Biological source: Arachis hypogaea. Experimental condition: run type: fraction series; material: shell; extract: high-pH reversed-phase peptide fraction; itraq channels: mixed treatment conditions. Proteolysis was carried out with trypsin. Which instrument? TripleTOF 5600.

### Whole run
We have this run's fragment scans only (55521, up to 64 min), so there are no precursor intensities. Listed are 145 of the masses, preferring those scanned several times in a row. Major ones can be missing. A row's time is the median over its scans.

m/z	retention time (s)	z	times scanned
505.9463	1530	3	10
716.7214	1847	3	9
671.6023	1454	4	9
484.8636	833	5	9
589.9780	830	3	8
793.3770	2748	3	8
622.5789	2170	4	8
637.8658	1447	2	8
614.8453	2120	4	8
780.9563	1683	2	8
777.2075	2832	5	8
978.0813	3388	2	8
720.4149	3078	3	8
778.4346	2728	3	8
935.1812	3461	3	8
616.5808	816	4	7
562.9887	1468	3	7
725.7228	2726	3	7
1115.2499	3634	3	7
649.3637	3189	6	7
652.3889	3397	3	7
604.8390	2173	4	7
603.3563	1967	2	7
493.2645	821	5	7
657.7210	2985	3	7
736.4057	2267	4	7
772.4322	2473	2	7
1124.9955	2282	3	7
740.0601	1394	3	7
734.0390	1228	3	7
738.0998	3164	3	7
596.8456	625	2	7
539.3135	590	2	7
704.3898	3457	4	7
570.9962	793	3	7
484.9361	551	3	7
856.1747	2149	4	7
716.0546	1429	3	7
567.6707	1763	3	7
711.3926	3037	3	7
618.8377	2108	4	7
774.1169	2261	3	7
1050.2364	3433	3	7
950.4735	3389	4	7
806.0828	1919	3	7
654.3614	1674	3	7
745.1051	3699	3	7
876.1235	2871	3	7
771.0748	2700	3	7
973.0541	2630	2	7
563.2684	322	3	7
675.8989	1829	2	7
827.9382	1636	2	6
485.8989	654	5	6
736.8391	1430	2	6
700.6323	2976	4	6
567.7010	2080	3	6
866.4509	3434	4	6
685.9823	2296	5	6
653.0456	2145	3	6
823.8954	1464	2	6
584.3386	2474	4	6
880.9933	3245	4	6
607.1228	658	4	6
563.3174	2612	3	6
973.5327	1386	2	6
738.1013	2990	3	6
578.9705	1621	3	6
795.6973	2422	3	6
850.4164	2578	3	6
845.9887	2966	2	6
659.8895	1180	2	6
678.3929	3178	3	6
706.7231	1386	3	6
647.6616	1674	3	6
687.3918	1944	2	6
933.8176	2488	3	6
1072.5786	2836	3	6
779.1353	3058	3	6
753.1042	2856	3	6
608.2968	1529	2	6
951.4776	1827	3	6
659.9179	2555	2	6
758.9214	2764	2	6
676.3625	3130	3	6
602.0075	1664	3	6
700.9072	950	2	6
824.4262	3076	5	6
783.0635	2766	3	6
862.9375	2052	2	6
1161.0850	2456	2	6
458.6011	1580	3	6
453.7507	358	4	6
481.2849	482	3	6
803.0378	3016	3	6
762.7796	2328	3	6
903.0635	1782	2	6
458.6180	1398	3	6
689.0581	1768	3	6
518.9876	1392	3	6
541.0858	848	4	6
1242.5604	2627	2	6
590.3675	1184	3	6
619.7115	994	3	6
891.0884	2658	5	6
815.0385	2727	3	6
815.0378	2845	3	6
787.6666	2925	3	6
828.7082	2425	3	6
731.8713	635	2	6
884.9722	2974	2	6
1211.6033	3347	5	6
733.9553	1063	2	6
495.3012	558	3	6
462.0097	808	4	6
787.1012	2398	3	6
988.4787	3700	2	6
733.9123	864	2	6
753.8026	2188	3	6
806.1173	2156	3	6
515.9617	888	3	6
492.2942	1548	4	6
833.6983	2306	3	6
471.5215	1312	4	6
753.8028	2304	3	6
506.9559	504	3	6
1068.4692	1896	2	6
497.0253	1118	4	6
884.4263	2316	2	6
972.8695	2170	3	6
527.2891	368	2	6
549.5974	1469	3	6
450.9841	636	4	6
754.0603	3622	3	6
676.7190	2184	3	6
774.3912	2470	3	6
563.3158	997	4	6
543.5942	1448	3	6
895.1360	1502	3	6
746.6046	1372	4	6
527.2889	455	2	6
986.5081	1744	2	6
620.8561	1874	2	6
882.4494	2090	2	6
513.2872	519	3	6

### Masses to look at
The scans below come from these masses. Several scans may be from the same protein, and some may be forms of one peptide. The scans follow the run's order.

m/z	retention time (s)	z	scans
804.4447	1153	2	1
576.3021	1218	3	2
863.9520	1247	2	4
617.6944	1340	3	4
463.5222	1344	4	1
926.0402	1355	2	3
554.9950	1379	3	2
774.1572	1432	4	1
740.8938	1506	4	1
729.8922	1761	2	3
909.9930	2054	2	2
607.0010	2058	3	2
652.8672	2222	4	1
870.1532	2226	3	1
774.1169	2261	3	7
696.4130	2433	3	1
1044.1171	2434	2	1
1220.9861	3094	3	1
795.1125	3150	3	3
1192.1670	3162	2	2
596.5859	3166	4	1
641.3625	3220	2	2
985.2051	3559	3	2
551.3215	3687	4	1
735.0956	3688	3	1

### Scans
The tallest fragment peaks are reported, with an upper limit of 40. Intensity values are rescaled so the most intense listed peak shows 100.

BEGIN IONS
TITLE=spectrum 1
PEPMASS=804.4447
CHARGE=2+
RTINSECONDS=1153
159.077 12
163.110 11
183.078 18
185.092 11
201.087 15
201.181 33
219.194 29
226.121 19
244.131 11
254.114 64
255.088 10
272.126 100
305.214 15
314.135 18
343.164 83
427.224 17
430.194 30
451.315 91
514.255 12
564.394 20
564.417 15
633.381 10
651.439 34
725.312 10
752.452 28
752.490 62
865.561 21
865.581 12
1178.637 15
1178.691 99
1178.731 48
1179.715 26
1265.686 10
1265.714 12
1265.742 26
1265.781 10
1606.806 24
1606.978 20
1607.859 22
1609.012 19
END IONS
Fragment annotation: b3 (272.126) | y8 (1178.691) | y1 (451.315) | b4 (343.164) | b3-H2O (254.114) | y4 (752.490) | y3 (651.439) | b5 (430.194) | y5 (865.561) | y2 (564.394) | b2-H2O (183.078) | internal-PSE (314.135) | b2 (201.087) | intact tag (305.214) | y9 (1265.714) | internal-SA (159.077) | internal-SP (185.092) | a3 (244.131) | b8-H2O (725.312)
Peptide call: [Acetyl]-ASAASPSEITSIK[iTRAQ8plex] (prob. 0.99)
Source protein: Fe2OG dioxygenase domain-containing protein (Ahy_A07g034086, A0A445CAX9)

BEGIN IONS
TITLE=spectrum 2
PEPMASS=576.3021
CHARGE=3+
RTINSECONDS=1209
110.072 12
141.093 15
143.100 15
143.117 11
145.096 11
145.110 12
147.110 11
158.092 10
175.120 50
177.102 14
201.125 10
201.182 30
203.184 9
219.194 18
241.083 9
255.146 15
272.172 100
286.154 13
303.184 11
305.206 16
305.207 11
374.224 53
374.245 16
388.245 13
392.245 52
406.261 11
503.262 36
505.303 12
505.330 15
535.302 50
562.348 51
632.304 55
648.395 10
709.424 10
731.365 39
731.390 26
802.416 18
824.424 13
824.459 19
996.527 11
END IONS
Fragment annotation: y5 (632.304) | b1 (392.245) | b3 (562.348) | y1 (175.120) | y6 (731.365) | y4 (503.262) | b5 (824.459) | y7 (802.416) | b2 (505.330) | y2-NH3 (286.154) | b7 (996.527) | b4 (709.424) | y1-NH3 (158.092)
Peptide call: [iTRAQ8plex]-SIGFDTAVEEAQR (prob. 0.99)
Source protein: ATP-dependent 6-phosphofructokinase (PFK, A0A444Y8U3)

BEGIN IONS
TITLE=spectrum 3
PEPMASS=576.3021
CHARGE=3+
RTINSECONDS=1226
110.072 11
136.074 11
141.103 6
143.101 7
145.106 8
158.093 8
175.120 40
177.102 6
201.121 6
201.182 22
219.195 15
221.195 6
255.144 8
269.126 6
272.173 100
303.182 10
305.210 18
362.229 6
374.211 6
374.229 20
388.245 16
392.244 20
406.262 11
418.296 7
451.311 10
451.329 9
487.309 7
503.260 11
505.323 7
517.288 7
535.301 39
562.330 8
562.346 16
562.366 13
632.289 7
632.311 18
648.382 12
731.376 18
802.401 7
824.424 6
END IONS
The same precursor as scan 2 and at about the same time. The peaks in common include that scan's b1, b2, b3, y1, y4, y5, y6 and y7.
Fragment annotation: y1 (175.120) | b1 (392.244) | y6 (731.376) | intact tag (305.210) | b3 (562.346) | y4 (503.260) | y2 (303.182) | y1-NH3 (158.093) | y5 (632.289) | b2 (505.323) | b2-H2O (487.309) | y7 (802.401) | y3 (374.211)
Peptide call: [iTRAQ8plex]-SIGFDTAVEEAQR (prob. 0.99)
Source protein: ATP-dependent 6-phosphofructokinase (PFK, A0A444Y8U3)

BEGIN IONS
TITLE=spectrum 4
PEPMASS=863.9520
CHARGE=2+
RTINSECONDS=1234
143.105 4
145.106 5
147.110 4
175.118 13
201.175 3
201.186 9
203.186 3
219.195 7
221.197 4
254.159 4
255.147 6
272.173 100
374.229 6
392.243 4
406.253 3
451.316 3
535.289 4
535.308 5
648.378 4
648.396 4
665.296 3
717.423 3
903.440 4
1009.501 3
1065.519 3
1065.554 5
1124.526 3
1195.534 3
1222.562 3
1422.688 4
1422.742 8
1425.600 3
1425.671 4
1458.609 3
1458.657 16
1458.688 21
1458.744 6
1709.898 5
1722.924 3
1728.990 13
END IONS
Fragment annotation: y1 (175.118) | y8 (903.440) | b1 (392.243) | y11 (1222.562)
Peptide call: [iTRAQ8plex]-SIGFDTAVEEAQR (prob. 0.90)
Source protein: ATP-dependent 6-phosphofructokinase (PFK, A0A444Y8U3)

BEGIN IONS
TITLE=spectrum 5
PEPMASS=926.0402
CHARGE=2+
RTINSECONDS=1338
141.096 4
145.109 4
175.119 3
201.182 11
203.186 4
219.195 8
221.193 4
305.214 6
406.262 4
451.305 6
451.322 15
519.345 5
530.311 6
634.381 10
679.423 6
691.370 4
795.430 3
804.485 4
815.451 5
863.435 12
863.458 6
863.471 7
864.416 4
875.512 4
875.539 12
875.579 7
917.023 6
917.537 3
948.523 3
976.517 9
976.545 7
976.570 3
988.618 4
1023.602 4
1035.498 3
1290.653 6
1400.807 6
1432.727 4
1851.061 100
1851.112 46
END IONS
Fragment annotation: precursor (1851.061) | y1 (451.322) | b5 (863.435) | y5 (875.539) | b3 (634.381) | b6 (976.517) | y3 (679.423) | precursor-H2O(2+) (917.023) | b2 (519.345) | b1 (406.262) | y6 (988.618) | precursor-NH3(2+) (917.537) | a6 (948.523)
Peptide call: [iTRAQ8plex]-TIDNDIPVIDK[iTRAQ8plex] (prob. 0.99)
Source protein: ATP-dependent 6-phosphofructokinase (PFK, A0A444Y8U3)

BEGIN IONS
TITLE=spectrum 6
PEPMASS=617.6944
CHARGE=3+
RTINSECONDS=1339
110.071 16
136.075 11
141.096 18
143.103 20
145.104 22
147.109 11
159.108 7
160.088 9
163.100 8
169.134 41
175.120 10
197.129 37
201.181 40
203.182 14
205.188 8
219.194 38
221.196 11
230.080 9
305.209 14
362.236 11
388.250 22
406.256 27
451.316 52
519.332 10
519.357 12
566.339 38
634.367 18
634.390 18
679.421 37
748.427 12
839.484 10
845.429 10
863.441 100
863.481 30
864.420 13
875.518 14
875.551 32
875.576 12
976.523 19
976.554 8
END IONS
Same neutral mass as scan 5, in a different charge state and at about the same time. Shared peaks include that scan's b1, b3, b5, b6, y1, y3 and y5.
Fragment annotation: b5 (863.441) | y1 (451.316) | internal-PV-CO (169.134) | y2 (566.339) | internal-PV (197.129) | y3 (679.421) | y5 (875.551) | b1 (406.256) | b6 (976.523) | b3 (634.367) | intact tag (305.209) | b4 (748.427) | b5-H2O (845.429)
Peptide call: [iTRAQ8plex]-TIDNDIPVIDK[iTRAQ8plex] (prob. 0.99)
Source protein: ATP-dependent 6-phosphofructokinase (PFK, A0A444Y8U3)

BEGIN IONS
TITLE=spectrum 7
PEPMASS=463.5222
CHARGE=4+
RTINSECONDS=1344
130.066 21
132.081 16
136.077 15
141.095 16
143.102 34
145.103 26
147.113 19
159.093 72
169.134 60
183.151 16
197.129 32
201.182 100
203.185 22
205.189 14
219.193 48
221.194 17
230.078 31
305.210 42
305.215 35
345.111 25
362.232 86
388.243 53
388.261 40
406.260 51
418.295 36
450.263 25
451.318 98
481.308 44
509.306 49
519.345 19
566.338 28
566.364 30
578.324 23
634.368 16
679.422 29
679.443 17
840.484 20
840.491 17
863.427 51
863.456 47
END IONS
Same neutral mass as scan 6, at another charge and at about the same time. The peaks in common include scan 6's b1, b3, b5, y1, y2 and y3.
Fragment annotation: y1 (451.318) | b5 (863.427) | b1 (406.260) | intact tag (305.210) | y3 (679.422) | y2 (566.338) | b2 (519.345) | b3 (634.368)
Peptide call: [iTRAQ8plex]-TIDNDIPVIDK[iTRAQ8plex] (prob. 0.99)
Source protein: ATP-dependent 6-phosphofructokinase (PFK, A0A444Y8U3)

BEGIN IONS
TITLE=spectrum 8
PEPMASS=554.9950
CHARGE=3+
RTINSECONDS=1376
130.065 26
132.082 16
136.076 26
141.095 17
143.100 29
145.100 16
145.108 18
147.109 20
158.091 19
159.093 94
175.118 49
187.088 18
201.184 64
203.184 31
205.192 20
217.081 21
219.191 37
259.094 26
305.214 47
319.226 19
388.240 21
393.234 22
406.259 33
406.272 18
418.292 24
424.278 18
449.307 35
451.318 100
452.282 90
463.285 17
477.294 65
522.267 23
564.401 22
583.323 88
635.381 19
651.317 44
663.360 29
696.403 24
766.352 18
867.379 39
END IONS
Fragment annotation: y1 (451.318) | b1 (452.282) | b2 (583.323) | intact tag (305.214) | b3 (696.403) | y2 (564.401)
Peptide call: [iTRAQ8plex]-FMITTSNIK[iTRAQ8plex] (prob. 0.99)
Source protein: RNA helicase (Ahy_A01g004232, A0A445EVK0)

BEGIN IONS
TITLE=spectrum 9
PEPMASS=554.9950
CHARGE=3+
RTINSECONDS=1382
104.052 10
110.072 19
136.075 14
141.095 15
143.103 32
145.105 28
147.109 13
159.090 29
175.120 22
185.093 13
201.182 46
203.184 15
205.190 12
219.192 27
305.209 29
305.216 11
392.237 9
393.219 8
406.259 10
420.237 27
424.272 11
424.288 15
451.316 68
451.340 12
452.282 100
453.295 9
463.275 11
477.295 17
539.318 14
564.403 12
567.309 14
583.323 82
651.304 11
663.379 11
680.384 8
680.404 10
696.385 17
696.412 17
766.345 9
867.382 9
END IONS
Same precursor as scan 8 and at about the same time. Recurring here: that scan's b1, b2, b3, y1 and y2.
Fragment annotation: b1 (452.282) | b2 (583.323) | y1 (451.316) | b3 (696.412) | a1 (424.288) | y2 (564.403) | intact tag (305.216) | imm(M) (104.052)
Peptide call: [iTRAQ8plex]-FMITTSNIK[iTRAQ8plex] (prob. 0.99)
Source protein: RNA helicase (Ahy_A01g004232, A0A445EVK0)

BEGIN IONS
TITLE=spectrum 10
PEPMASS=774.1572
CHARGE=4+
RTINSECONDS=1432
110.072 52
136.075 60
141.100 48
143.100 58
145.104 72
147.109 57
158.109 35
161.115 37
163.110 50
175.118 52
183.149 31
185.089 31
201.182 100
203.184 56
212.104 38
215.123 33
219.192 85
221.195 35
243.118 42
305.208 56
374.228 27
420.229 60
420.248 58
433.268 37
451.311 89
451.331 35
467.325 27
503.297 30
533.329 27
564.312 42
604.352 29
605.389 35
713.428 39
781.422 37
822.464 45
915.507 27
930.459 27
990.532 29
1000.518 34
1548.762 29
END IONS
Fragment annotation: imm(Y) (136.075) | imm(H) (110.072) | y1 (175.118) | y7 (713.428) | y5 (503.297) | b3 (604.352) | y9 (915.507) | b2 (533.329)
Peptide call: [iTRAQ8plex]-DIAYHEYTRPTSIQAQAMPIALSGR (prob. 0.90)
Source protein: RNA helicase (Ahy_A01g004232, A0A445EVK0)

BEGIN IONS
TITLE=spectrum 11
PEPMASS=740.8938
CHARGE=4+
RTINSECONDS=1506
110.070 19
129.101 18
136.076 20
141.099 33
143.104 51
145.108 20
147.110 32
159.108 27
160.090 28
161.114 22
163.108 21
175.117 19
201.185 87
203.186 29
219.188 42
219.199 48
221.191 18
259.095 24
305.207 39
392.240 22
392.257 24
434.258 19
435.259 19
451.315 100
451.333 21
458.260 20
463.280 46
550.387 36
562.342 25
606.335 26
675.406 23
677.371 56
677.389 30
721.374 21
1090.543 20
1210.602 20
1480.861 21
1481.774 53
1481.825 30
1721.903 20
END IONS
Fragment annotation: y1 (451.315) | b4 (677.371) | b2 (463.280) | y2 (550.387) | b3 (562.342) | b1 (392.240) | b13 (1721.903)
Peptide call: [iTRAQ8plex]-SAVDPSTEVVFRENPDSEFVK[iTRAQ8plex] (prob. 0.90)
Source protein: Beta-glucosidase (Ahy_B04g069840, A0A444ZDQ2)

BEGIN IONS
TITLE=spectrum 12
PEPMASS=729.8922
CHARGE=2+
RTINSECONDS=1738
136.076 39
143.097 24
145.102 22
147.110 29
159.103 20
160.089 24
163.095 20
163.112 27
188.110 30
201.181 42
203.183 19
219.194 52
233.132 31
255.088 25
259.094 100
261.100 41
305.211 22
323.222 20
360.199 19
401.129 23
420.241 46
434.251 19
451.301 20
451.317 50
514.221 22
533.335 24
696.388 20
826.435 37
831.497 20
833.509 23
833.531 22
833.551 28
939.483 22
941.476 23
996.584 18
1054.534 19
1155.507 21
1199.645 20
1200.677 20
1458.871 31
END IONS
Fragment annotation: none made
Peptide call: none found

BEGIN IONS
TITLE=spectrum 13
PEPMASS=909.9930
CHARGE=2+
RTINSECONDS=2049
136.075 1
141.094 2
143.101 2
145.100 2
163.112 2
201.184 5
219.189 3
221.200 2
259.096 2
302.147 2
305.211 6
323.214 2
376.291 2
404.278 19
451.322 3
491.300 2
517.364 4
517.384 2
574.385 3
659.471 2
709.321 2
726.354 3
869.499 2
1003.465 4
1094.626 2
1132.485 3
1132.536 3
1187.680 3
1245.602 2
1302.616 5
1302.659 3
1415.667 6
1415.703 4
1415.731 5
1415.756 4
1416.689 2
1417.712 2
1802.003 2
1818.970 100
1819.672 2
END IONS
Fragment annotation: precursor (1818.970) | b1 (404.278) | intact tag (305.211) | y12 (1302.616) | y13 (1415.703) | y9 (1003.465) | b2 (517.364) | b3 (574.385) | y6 (726.354) | y10 (1132.485) | a1 (376.291) | y6-NH3 (709.321) | y11 (1245.602) | internal-PGF (302.147) | imm(Y) (136.075)
Peptide call: [iTRAQ8plex]-VLGIEGGYPGFYSR (prob. 0.90)
Source protein: ATP-dependent 6-phosphofructokinase (PFK, A0A444Y8U3)

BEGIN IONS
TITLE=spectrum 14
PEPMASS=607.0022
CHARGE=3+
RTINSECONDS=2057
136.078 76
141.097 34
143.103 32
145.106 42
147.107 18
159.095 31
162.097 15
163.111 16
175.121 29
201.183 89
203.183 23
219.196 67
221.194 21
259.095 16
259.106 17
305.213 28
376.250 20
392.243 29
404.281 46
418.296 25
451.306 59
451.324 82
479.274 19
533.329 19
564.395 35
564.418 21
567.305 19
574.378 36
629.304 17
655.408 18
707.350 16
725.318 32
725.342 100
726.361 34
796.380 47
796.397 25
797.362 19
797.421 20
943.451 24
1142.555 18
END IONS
The same neutral mass as scan 13, in a different charge state and at about the same time. Recurring here: that scan's b1, b3 and y6.
Fragment annotation: imm(Y) (136.078) | b1 (404.281) | b3 (574.378) | y6 (726.361) | y1 (175.121) | intact tag (305.213) | y5 (629.304)
Peptide call: [iTRAQ8plex]-VLGIEGGYPGFYSR (prob. 0.90)
Source protein: ATP-dependent 6-phosphofructokinase (PFK, A0A444Y8U3)

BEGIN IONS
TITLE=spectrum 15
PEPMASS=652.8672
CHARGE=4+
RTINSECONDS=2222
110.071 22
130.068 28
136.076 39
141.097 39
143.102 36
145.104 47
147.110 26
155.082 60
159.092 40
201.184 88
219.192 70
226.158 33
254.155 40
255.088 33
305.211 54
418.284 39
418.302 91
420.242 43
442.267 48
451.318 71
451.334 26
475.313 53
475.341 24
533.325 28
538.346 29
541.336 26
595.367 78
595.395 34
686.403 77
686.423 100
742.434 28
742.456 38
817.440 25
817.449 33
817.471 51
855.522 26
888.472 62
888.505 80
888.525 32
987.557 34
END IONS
Fragment annotation: b4 (686.423) | b1 (418.302) | b6 (888.505) | y3 (595.367) | y1 (451.318) | intact tag (305.211) | b2 (475.313) | b7 (987.557) | b5 (817.449) | y2 (538.346) | y4 (742.434) | y5 (855.522)
Peptide call: [iTRAQ8plex]-LGPNMAVQGNVDPGVLFGSK[iTRAQ8plex] (prob. 0.99)
Source protein: Uroporphyrinogen decarboxylase (Ahy_A07g031740, A0A445C511)

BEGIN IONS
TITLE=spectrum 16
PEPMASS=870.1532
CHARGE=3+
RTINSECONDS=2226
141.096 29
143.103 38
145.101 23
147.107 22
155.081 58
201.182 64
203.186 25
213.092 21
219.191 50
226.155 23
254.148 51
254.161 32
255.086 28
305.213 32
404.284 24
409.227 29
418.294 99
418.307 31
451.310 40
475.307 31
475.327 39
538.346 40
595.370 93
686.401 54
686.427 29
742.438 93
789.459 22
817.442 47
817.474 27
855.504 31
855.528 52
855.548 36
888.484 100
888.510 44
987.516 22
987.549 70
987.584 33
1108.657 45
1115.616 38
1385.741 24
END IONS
Same neutral mass as scan 15, in a different charge state and at about the same time. Recurring here: scan 15's b1, b5, b7, y1, y2, y3, y4 and y5.
Fragment annotation: b6 (888.484) | b1 (418.294) | y4 (742.438) | y3 (595.370) | b7 (987.549) | internal-GP (155.081) | b4 (686.401) | y5 (855.528) | internal-PGV (254.148) | b5 (817.442) | y8 (1108.657) | y1 (451.310) | y2 (538.346) | b2 (475.327) | b8 (1115.616) | intact tag (305.213) | b11 (1385.741) | a5 (789.459)
Peptide call: [iTRAQ8plex]-LGPNMAVQGNVDPGVLFGSK[iTRAQ8plex] (prob. 0.99)
Source protein: Uroporphyrinogen decarboxylase (Ahy_A07g031740, A0A445C511)

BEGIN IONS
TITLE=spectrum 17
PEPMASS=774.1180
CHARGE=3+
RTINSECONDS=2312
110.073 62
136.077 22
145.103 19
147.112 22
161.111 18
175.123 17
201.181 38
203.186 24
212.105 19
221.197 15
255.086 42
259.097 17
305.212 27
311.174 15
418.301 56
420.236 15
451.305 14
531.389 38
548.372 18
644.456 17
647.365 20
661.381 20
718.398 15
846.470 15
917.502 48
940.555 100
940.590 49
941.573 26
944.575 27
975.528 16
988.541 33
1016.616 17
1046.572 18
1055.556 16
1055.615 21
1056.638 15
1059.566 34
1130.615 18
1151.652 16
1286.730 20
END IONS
Fragment annotation: b1 (418.301) | intact tag (305.212) | b7 (975.528)
Peptide call: [iTRAQ8plex]-LEQATGAVLVSREPNK[iTRAQ8plex] (prob. 0.30)
Source protein: CRM domain-containing protein (Ahy_B05g075999, A0A444Z2F8), if the peptide is right

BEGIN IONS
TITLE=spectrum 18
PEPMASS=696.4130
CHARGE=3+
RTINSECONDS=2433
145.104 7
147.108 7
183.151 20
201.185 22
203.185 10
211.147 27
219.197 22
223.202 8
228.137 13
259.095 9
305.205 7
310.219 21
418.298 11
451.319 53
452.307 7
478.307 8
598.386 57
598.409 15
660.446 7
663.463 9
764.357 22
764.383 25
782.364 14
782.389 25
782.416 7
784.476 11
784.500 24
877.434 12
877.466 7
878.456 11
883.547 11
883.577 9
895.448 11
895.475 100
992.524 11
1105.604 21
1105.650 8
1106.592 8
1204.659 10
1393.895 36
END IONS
Fragment annotation: b6 (895.475) | y2 (598.386) | y1 (451.319) | b5 (782.389) | b5-H2O (764.383) | b8 (1105.604) | y4 (784.476) | y5 (883.547) | b7 (992.524) | b9 (1204.659) | b6-H2O (877.466)
Peptide call: [iTRAQ8plex]-SSESSIPLVVSVFK[iTRAQ8plex] (prob. 0.99)
Source protein: Mitochondrial glycoprotein family protein (Ahy_B04g072628, A0A444ZNM1)

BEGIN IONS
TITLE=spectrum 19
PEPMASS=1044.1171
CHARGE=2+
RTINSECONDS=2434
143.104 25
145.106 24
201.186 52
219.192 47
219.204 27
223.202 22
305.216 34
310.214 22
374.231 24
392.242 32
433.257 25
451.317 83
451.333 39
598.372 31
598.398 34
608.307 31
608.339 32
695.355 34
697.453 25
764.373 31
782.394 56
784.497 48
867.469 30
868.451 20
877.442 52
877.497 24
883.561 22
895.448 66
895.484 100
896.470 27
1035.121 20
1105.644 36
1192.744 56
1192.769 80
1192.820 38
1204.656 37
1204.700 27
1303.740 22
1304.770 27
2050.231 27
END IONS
Same neutral mass as scan 18, in a different charge state and at about the same time. Recurring here: scan 18's b5, b6, b9, y1, y2 and y5.
Fragment annotation: b6 (895.484) | y1 (451.317) | y8 (1192.769) | b5 (782.394) | b6-H2O (877.442) | y4 (784.497) | b9 (1204.656) | intact tag (305.216) | y2 (598.398) | b4 (695.355) | b1 (392.242) | b5-H2O (764.373) | y3 (697.453) | y5 (883.561) | b10 (1303.740) | internal-PLV (310.214) | precursor-H2O(2+) (1035.121)
Peptide call: [iTRAQ8plex]-SSESSIPLVVSVFK[iTRAQ8plex] (prob. 0.99)
Source protein: Mitochondrial glycoprotein family protein (Ahy_B04g072628, A0A444ZNM1)

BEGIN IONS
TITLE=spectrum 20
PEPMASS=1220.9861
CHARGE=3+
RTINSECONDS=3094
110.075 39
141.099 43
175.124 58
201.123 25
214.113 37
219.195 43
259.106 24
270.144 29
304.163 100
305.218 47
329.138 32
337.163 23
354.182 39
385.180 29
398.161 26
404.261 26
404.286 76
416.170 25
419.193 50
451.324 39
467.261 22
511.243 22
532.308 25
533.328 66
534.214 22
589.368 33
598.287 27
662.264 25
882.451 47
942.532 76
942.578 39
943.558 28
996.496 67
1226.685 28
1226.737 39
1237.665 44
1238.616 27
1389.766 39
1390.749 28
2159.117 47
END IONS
Fragment annotation: b1 (404.286) | y8 (942.532) | b6 (996.496) | b2 (533.328) | b16 (2159.117) | b5 (882.451) | y12 (1389.766) | y5 (589.368) | y11 (1226.685) | b8 (1238.616) | internal-IPQQ (467.261)
Peptide call: [iTRAQ8plex]-VEFSN[Deamidated]NLQ[Deamidated]ILDLSHNQIYGNIPQQLTTVR (prob. 0.50); alternatively [iTRAQ8plex]-VEFSN[Deamidated]NLQILDLSHNQIYGNIPQQLTTVR via the M+1 peak (prob. 0.30); alternatively [iTRAQ8plex]-VEFSN[Deamidated]NLQILDLSHN[Deamidated]QIYGNIPQQLTTVR (prob. 0.05)
Source protein: Leucine-rich repeat-containing N-terminal plant-type domain-containing protein (Ahy_A03g010481, A0A445DME8)

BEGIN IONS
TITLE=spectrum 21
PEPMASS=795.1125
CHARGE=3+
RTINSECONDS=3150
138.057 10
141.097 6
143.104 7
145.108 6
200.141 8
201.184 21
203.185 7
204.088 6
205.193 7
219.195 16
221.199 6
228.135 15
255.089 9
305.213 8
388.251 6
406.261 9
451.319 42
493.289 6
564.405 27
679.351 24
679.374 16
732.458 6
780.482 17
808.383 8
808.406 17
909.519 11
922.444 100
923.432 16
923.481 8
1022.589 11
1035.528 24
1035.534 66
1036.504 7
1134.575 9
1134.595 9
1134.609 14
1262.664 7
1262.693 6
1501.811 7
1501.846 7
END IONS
Fragment annotation: b6 (922.444) | y1 (451.319) | y2 (564.405) | b4 (679.351) | b7 (1035.528) | y4 (780.482) | b5 (808.406) | internal-NL (228.135) | y5 (909.519) | y6 (1022.589) | b8 (1134.595) | b1 (406.261) | internal-NL-CO (200.141) | intact tag (305.213) | b9 (1262.664) | b2 (493.289)
Peptide call: [iTRAQ8plex]-TSADENLVQVLESEIK[iTRAQ8plex] (prob. 0.99)
Source protein: Mitochondrial glycoprotein family protein (Ahy_B04g072628, A0A444ZNM1)

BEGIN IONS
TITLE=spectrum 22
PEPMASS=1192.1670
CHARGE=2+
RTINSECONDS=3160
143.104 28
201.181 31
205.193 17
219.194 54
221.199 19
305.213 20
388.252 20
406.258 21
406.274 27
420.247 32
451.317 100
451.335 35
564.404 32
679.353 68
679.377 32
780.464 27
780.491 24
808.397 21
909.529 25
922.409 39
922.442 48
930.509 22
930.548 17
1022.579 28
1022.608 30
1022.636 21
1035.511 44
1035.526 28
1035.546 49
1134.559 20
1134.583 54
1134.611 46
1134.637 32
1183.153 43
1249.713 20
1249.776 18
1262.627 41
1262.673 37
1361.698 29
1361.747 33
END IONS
Same neutral mass as scan 21, in a different charge state and at about the same time. Shared peaks include scan 21's b7, b8, b9, y1, y2, y4, y5 and y6.
Fragment annotation: y1 (451.317) | b4 (679.353) | b8 (1134.583) | b6 (922.442) | precursor-H2O(2+) (1183.153) | b9 (1262.673) | y2 (564.404) | y6 (1022.608) | b10 (1361.698) | b7 (1035.526) | y4 (780.464) | y5 (909.529) | b5 (808.397) | b1 (406.258) | intact tag (305.213) | y8 (1249.713)
Peptide call: [iTRAQ8plex]-TSADENLVQVLESEIK[iTRAQ8plex] (prob. 0.99)
Source protein: Mitochondrial glycoprotein family protein (Ahy_B04g072628, A0A444ZNM1)

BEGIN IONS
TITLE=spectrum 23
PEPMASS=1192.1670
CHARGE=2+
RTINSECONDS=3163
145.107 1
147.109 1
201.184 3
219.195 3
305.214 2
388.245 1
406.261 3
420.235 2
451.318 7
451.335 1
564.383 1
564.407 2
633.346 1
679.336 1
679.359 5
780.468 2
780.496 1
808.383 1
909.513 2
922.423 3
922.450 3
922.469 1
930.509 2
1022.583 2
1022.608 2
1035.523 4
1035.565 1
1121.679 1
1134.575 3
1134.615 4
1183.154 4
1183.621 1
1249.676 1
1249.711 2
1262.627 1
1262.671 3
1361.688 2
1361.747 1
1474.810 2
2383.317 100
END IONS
The same precursor as scan 22 and at about the same time. Shared peaks include that scan's b8, b9, y1, y2, y4, y5, y6 and y8.
Fragment annotation: precursor (2383.317) | y1 (451.318) | b4 (679.359) | b7 (1035.523) | precursor-H2O(2+) (1183.154) | b9 (1262.671) | b8 (1134.575) | b6 (922.450) | b1 (406.261) | y4 (780.468) | y2 (564.407) | y6 (1022.608) | y5 (909.513) | b11 (1474.810) | intact tag (305.214) | y8 (1249.711) | b10 (1361.747) | y7 (1121.679) | b5 (808.383)
Peptide call: [iTRAQ8plex]-TSADENLVQVLESEIK[iTRAQ8plex] (prob. 0.99)
Source protein: Mitochondrial glycoprotein family protein (Ahy_B04g072628, A0A444ZNM1)

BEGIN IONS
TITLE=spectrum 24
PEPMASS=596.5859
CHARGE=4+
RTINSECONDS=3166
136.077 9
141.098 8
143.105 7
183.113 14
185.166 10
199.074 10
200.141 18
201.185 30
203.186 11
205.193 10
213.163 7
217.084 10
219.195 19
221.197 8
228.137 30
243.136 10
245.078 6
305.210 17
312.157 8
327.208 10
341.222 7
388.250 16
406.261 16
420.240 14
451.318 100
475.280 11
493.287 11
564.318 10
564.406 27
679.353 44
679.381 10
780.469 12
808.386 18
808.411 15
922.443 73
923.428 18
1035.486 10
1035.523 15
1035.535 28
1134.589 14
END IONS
The same neutral mass as scan 21, at another charge and at about the same time. Shared peaks include that scan's b4, b5, b6, b7, b8, y1, y2 and y4.
Fragment annotation: y1 (451.318) | b6 (922.443) | b4 (679.353) | y2 (564.406) | intact tag (305.210) | b1 (406.261) | b7 (1035.523) | b5 (808.411) | b8 (1134.589) | y4 (780.469) | b2-H2O (475.280) | b2 (493.287) | internal-DE (245.078)
Peptide call: [iTRAQ8plex]-TSADENLVQVLESEIK[iTRAQ8plex] (prob. 0.99)
Source protein: Mitochondrial glycoprotein family protein (Ahy_B04g072628, A0A444ZNM1)

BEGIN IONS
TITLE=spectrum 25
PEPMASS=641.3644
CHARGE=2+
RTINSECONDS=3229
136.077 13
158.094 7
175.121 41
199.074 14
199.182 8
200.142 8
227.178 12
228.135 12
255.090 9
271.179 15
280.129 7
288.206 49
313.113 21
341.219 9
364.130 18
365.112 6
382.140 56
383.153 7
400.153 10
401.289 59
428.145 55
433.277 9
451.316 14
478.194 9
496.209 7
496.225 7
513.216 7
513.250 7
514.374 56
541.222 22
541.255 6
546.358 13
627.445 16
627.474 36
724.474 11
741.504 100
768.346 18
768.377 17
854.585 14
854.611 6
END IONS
Fragment annotation: none made
Peptide call: unassigned

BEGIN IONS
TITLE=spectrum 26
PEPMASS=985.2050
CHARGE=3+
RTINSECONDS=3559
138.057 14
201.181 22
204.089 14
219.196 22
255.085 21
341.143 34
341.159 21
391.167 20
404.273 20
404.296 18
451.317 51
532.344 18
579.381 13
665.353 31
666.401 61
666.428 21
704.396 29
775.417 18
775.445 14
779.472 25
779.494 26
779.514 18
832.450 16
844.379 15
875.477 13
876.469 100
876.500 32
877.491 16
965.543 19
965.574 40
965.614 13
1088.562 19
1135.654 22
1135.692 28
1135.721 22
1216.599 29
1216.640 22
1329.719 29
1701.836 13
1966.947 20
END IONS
Fragment annotation: b6 (876.469) | y3 (666.401) | y1 (451.317) | y5 (965.574) | internal-PDQ (341.143) | b10 (1329.719) | b4 (704.396) | b9 (1216.599) | y7 (1135.692) | y4 (779.494) | b1 (404.273) | b8 (1088.562) | b5 (775.417) | b2 (532.344) | b13-H2O (1701.836) | y2 (579.381)
Peptide call: [iTRAQ8plex]-VQGDATPDQLFQDVGLWLSQK[iTRAQ8plex] (prob. 0.99)
Source protein: ATP-dependent 6-phosphofructokinase (PFK, A0A444Y8U3)

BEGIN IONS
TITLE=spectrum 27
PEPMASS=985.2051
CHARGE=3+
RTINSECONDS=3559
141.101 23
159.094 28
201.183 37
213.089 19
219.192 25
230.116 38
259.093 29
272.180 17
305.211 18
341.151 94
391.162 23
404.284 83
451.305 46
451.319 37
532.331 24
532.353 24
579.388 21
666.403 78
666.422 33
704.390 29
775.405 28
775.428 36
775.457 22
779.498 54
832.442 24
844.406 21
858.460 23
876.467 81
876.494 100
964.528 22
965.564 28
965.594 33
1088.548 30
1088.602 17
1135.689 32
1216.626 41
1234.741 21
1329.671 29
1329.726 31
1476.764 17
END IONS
Same precursor as scan 26 and at about the same time. Recurring here: that scan's b8, b9, y1, y2, y3, y4, y5 and y7.
Fragment annotation: b1 (404.284) | b6 (876.467) | y3 (666.403) | y4 (779.498) | b9 (1216.626) | y1 (451.319) | b5 (775.428) | y7 (1135.689) | b8 (1088.548) | b4 (704.390) | b10 (1329.671) | imm(W) (159.094) | y5 (965.564) | b2 (532.331) | internal-FQD (391.162) | b6-H2O (858.460) | y8 (1234.741) | y2 (579.388) | internal-PD (213.089) | intact tag (305.211) | b11 (1476.764)
Peptide call: [iTRAQ8plex]-VQGDATPDQLFQDVGLWLSQK[iTRAQ8plex] (prob. 0.99)
Source protein: ATP-dependent 6-phosphofructokinase (PFK, A0A444Y8U3)

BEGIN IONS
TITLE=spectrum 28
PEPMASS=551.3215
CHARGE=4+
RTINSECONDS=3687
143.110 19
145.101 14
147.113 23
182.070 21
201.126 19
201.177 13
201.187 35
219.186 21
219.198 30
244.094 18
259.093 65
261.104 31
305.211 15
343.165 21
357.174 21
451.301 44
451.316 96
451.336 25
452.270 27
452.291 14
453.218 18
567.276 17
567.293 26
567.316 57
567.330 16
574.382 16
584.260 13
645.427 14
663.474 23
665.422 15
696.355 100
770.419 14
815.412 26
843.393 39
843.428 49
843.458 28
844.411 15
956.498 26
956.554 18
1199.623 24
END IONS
Fragment annotation: b3 (696.355) | y1 (451.316) | b2 (567.316) | b4 (843.428) | b5 (956.498) | y3 (663.474) | internal-DLN (343.165) | b1 (452.291)
Peptide call: [iTRAQ8plex]-FDEFIQDLNLLVK[iTRAQ8plex] (prob. 0.99)
Source protein: Beta-glucosidase (Ahy_B04g069840, A0A444ZDQ2)

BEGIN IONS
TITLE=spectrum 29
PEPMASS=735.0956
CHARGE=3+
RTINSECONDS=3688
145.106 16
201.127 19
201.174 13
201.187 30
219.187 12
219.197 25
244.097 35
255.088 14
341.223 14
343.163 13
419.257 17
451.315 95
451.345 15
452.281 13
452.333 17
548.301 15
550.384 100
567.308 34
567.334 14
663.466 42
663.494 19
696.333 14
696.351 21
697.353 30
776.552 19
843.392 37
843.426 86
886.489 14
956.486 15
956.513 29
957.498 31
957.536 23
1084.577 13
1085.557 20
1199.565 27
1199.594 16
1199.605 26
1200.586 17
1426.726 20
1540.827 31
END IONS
Fragment annotation: y2 (550.384) | y1 (451.315) | b4 (843.426) | y3 (663.466) | b2 (567.308) | b3 M+1 (697.353) | b5 (956.513) | b3 (696.351) | b9 (1426.726) | y4 (776.552) | b7 (1199.594) | b1 (452.281) | internal-DLN (343.163) | b6 (1084.577)
Peptide call: [iTRAQ8plex]-FDEFIQDLNLLVK[iTRAQ8plex] via the M+1 peak (prob. 0.98)
Source protein: Beta-glucosidase (Ahy_B04g069840, A0A444ZDQ2)

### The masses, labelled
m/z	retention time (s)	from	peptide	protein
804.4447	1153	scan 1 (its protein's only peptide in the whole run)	[Acetyl]-ASAASPSEITSIK[iTRAQ8plex]	Fe2OG dioxygenase domain-containing protein (A0A445CAX9) (rests on one peptide)
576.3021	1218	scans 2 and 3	[iTRAQ8plex]-SIGFDTAVEEAQR	PFK
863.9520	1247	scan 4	[iTRAQ8plex]-SIGFDTAVEEAQR	PFK
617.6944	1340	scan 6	[iTRAQ8plex]-TIDNDIPVIDK[iTRAQ8plex]	PFK
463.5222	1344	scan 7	[iTRAQ8plex]-TIDNDIPVIDK[iTRAQ8plex]	PFK
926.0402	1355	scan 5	[iTRAQ8plex]-TIDNDIPVIDK[iTRAQ8plex]	PFK
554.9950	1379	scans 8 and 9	[iTRAQ8plex]-FMITTSNIK[iTRAQ8plex]	RNA helicase (A0A445EVK0)
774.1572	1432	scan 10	[iTRAQ8plex]-DIAYHEYTRPTSIQAQAMPIALSGR	RNA helicase (A0A445EVK0)
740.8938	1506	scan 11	[iTRAQ8plex]-SAVDPSTEVVFRENPDSEFVK[iTRAQ8plex]	Beta-glucosidase (A0A444ZDQ2)
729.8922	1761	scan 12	unknown	-
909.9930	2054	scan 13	[iTRAQ8plex]-VLGIEGGYPGFYSR	PFK
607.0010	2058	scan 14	[iTRAQ8plex]-VLGIEGGYPGFYSR	PFK
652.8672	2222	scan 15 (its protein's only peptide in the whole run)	[iTRAQ8plex]-LGPNMAVQGNVDPGVLFGSK[iTRAQ8plex]	Uroporphyrinogen decarboxylase (A0A445C511) (rests on one peptide)
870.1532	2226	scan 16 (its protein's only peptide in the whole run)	[iTRAQ8plex]-LGPNMAVQGNVDPGVLFGSK[iTRAQ8plex]	Uroporphyrinogen decarboxylase (A0A445C511) (rests on one peptide)
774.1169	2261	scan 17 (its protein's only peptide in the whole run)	[iTRAQ8plex]-LEQATGAVLVSREPNK[iTRAQ8plex] (only a guess)	CRM domain-containing protein (A0A444Z2F8), if the peptide is right (rests on one peptide)
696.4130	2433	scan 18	[iTRAQ8plex]-SSESSIPLVVSVFK[iTRAQ8plex]	Mitochondrial glycoprotein family protein (A0A444ZNM1)
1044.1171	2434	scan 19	[iTRAQ8plex]-SSESSIPLVVSVFK[iTRAQ8plex]	Mitochondrial glycoprotein family protein (A0A444ZNM1)
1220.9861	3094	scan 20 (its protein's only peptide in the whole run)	[iTRAQ8plex]-VEFSN[Deamidated]NLQ[Deamidated]ILDLSHNQIYGNIPQQLTTVR (modification uncertain)	Leucine-rich repeat-containing N-terminal plant-type domain-containing protein (A0A445DME8) (rests on one peptide)
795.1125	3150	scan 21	[iTRAQ8plex]-TSADENLVQVLESEIK[iTRAQ8plex]	Mitochondrial glycoprotein family protein (A0A444ZNM1)
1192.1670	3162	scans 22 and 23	[iTRAQ8plex]-TSADENLVQVLESEIK[iTRAQ8plex]	Mitochondrial glycoprotein family protein (A0A444ZNM1)
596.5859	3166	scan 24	[iTRAQ8plex]-TSADENLVQVLESEIK[iTRAQ8plex]	Mitochondrial glycoprotein family protein (A0A444ZNM1)
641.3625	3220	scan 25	unknown	-
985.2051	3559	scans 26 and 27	[iTRAQ8plex]-VQGDATPDQLFQDVGLWLSQK[iTRAQ8plex]	PFK
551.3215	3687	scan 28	[iTRAQ8plex]-FDEFIQDLNLLVK[iTRAQ8plex]	Beta-glucosidase (A0A444ZDQ2)
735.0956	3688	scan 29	[iTRAQ8plex]-FDEFIQDLNLLVK[iTRAQ8plex] via the M+1 peak	Beta-glucosidase (A0A444ZDQ2)

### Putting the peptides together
- Scans 2, 3, 4, 5, 6, 7, 13, 14, 26 and 27: 4 peptides of ATP-dependent 6-phosphofructokinase (PFK, A0A444Y8U3). These scans cover residues 133-146, 225-248 and 343-363 of its 482 residues.
- Scans 8, 9 and 10: 2 peptides of RNA helicase (Ahy_A01g004232, A0A445EVK0). These scans cover residues 165-189 and 577-585 of its 596 residues.
- Scans 11, 28 and 29: 2 peptides of Beta-glucosidase (Ahy_B04g069840, A0A444ZDQ2). These scans cover residues 361-373 and 493-513 of its 692 residues.
- Scans 18, 19, 21, 22, 23 and 24: 2 peptides of Mitochondrial glycoprotein family protein (Ahy_B04g072628, A0A444ZNM1). These scans cover residues 65-80 and 145-158 of its 242 residues.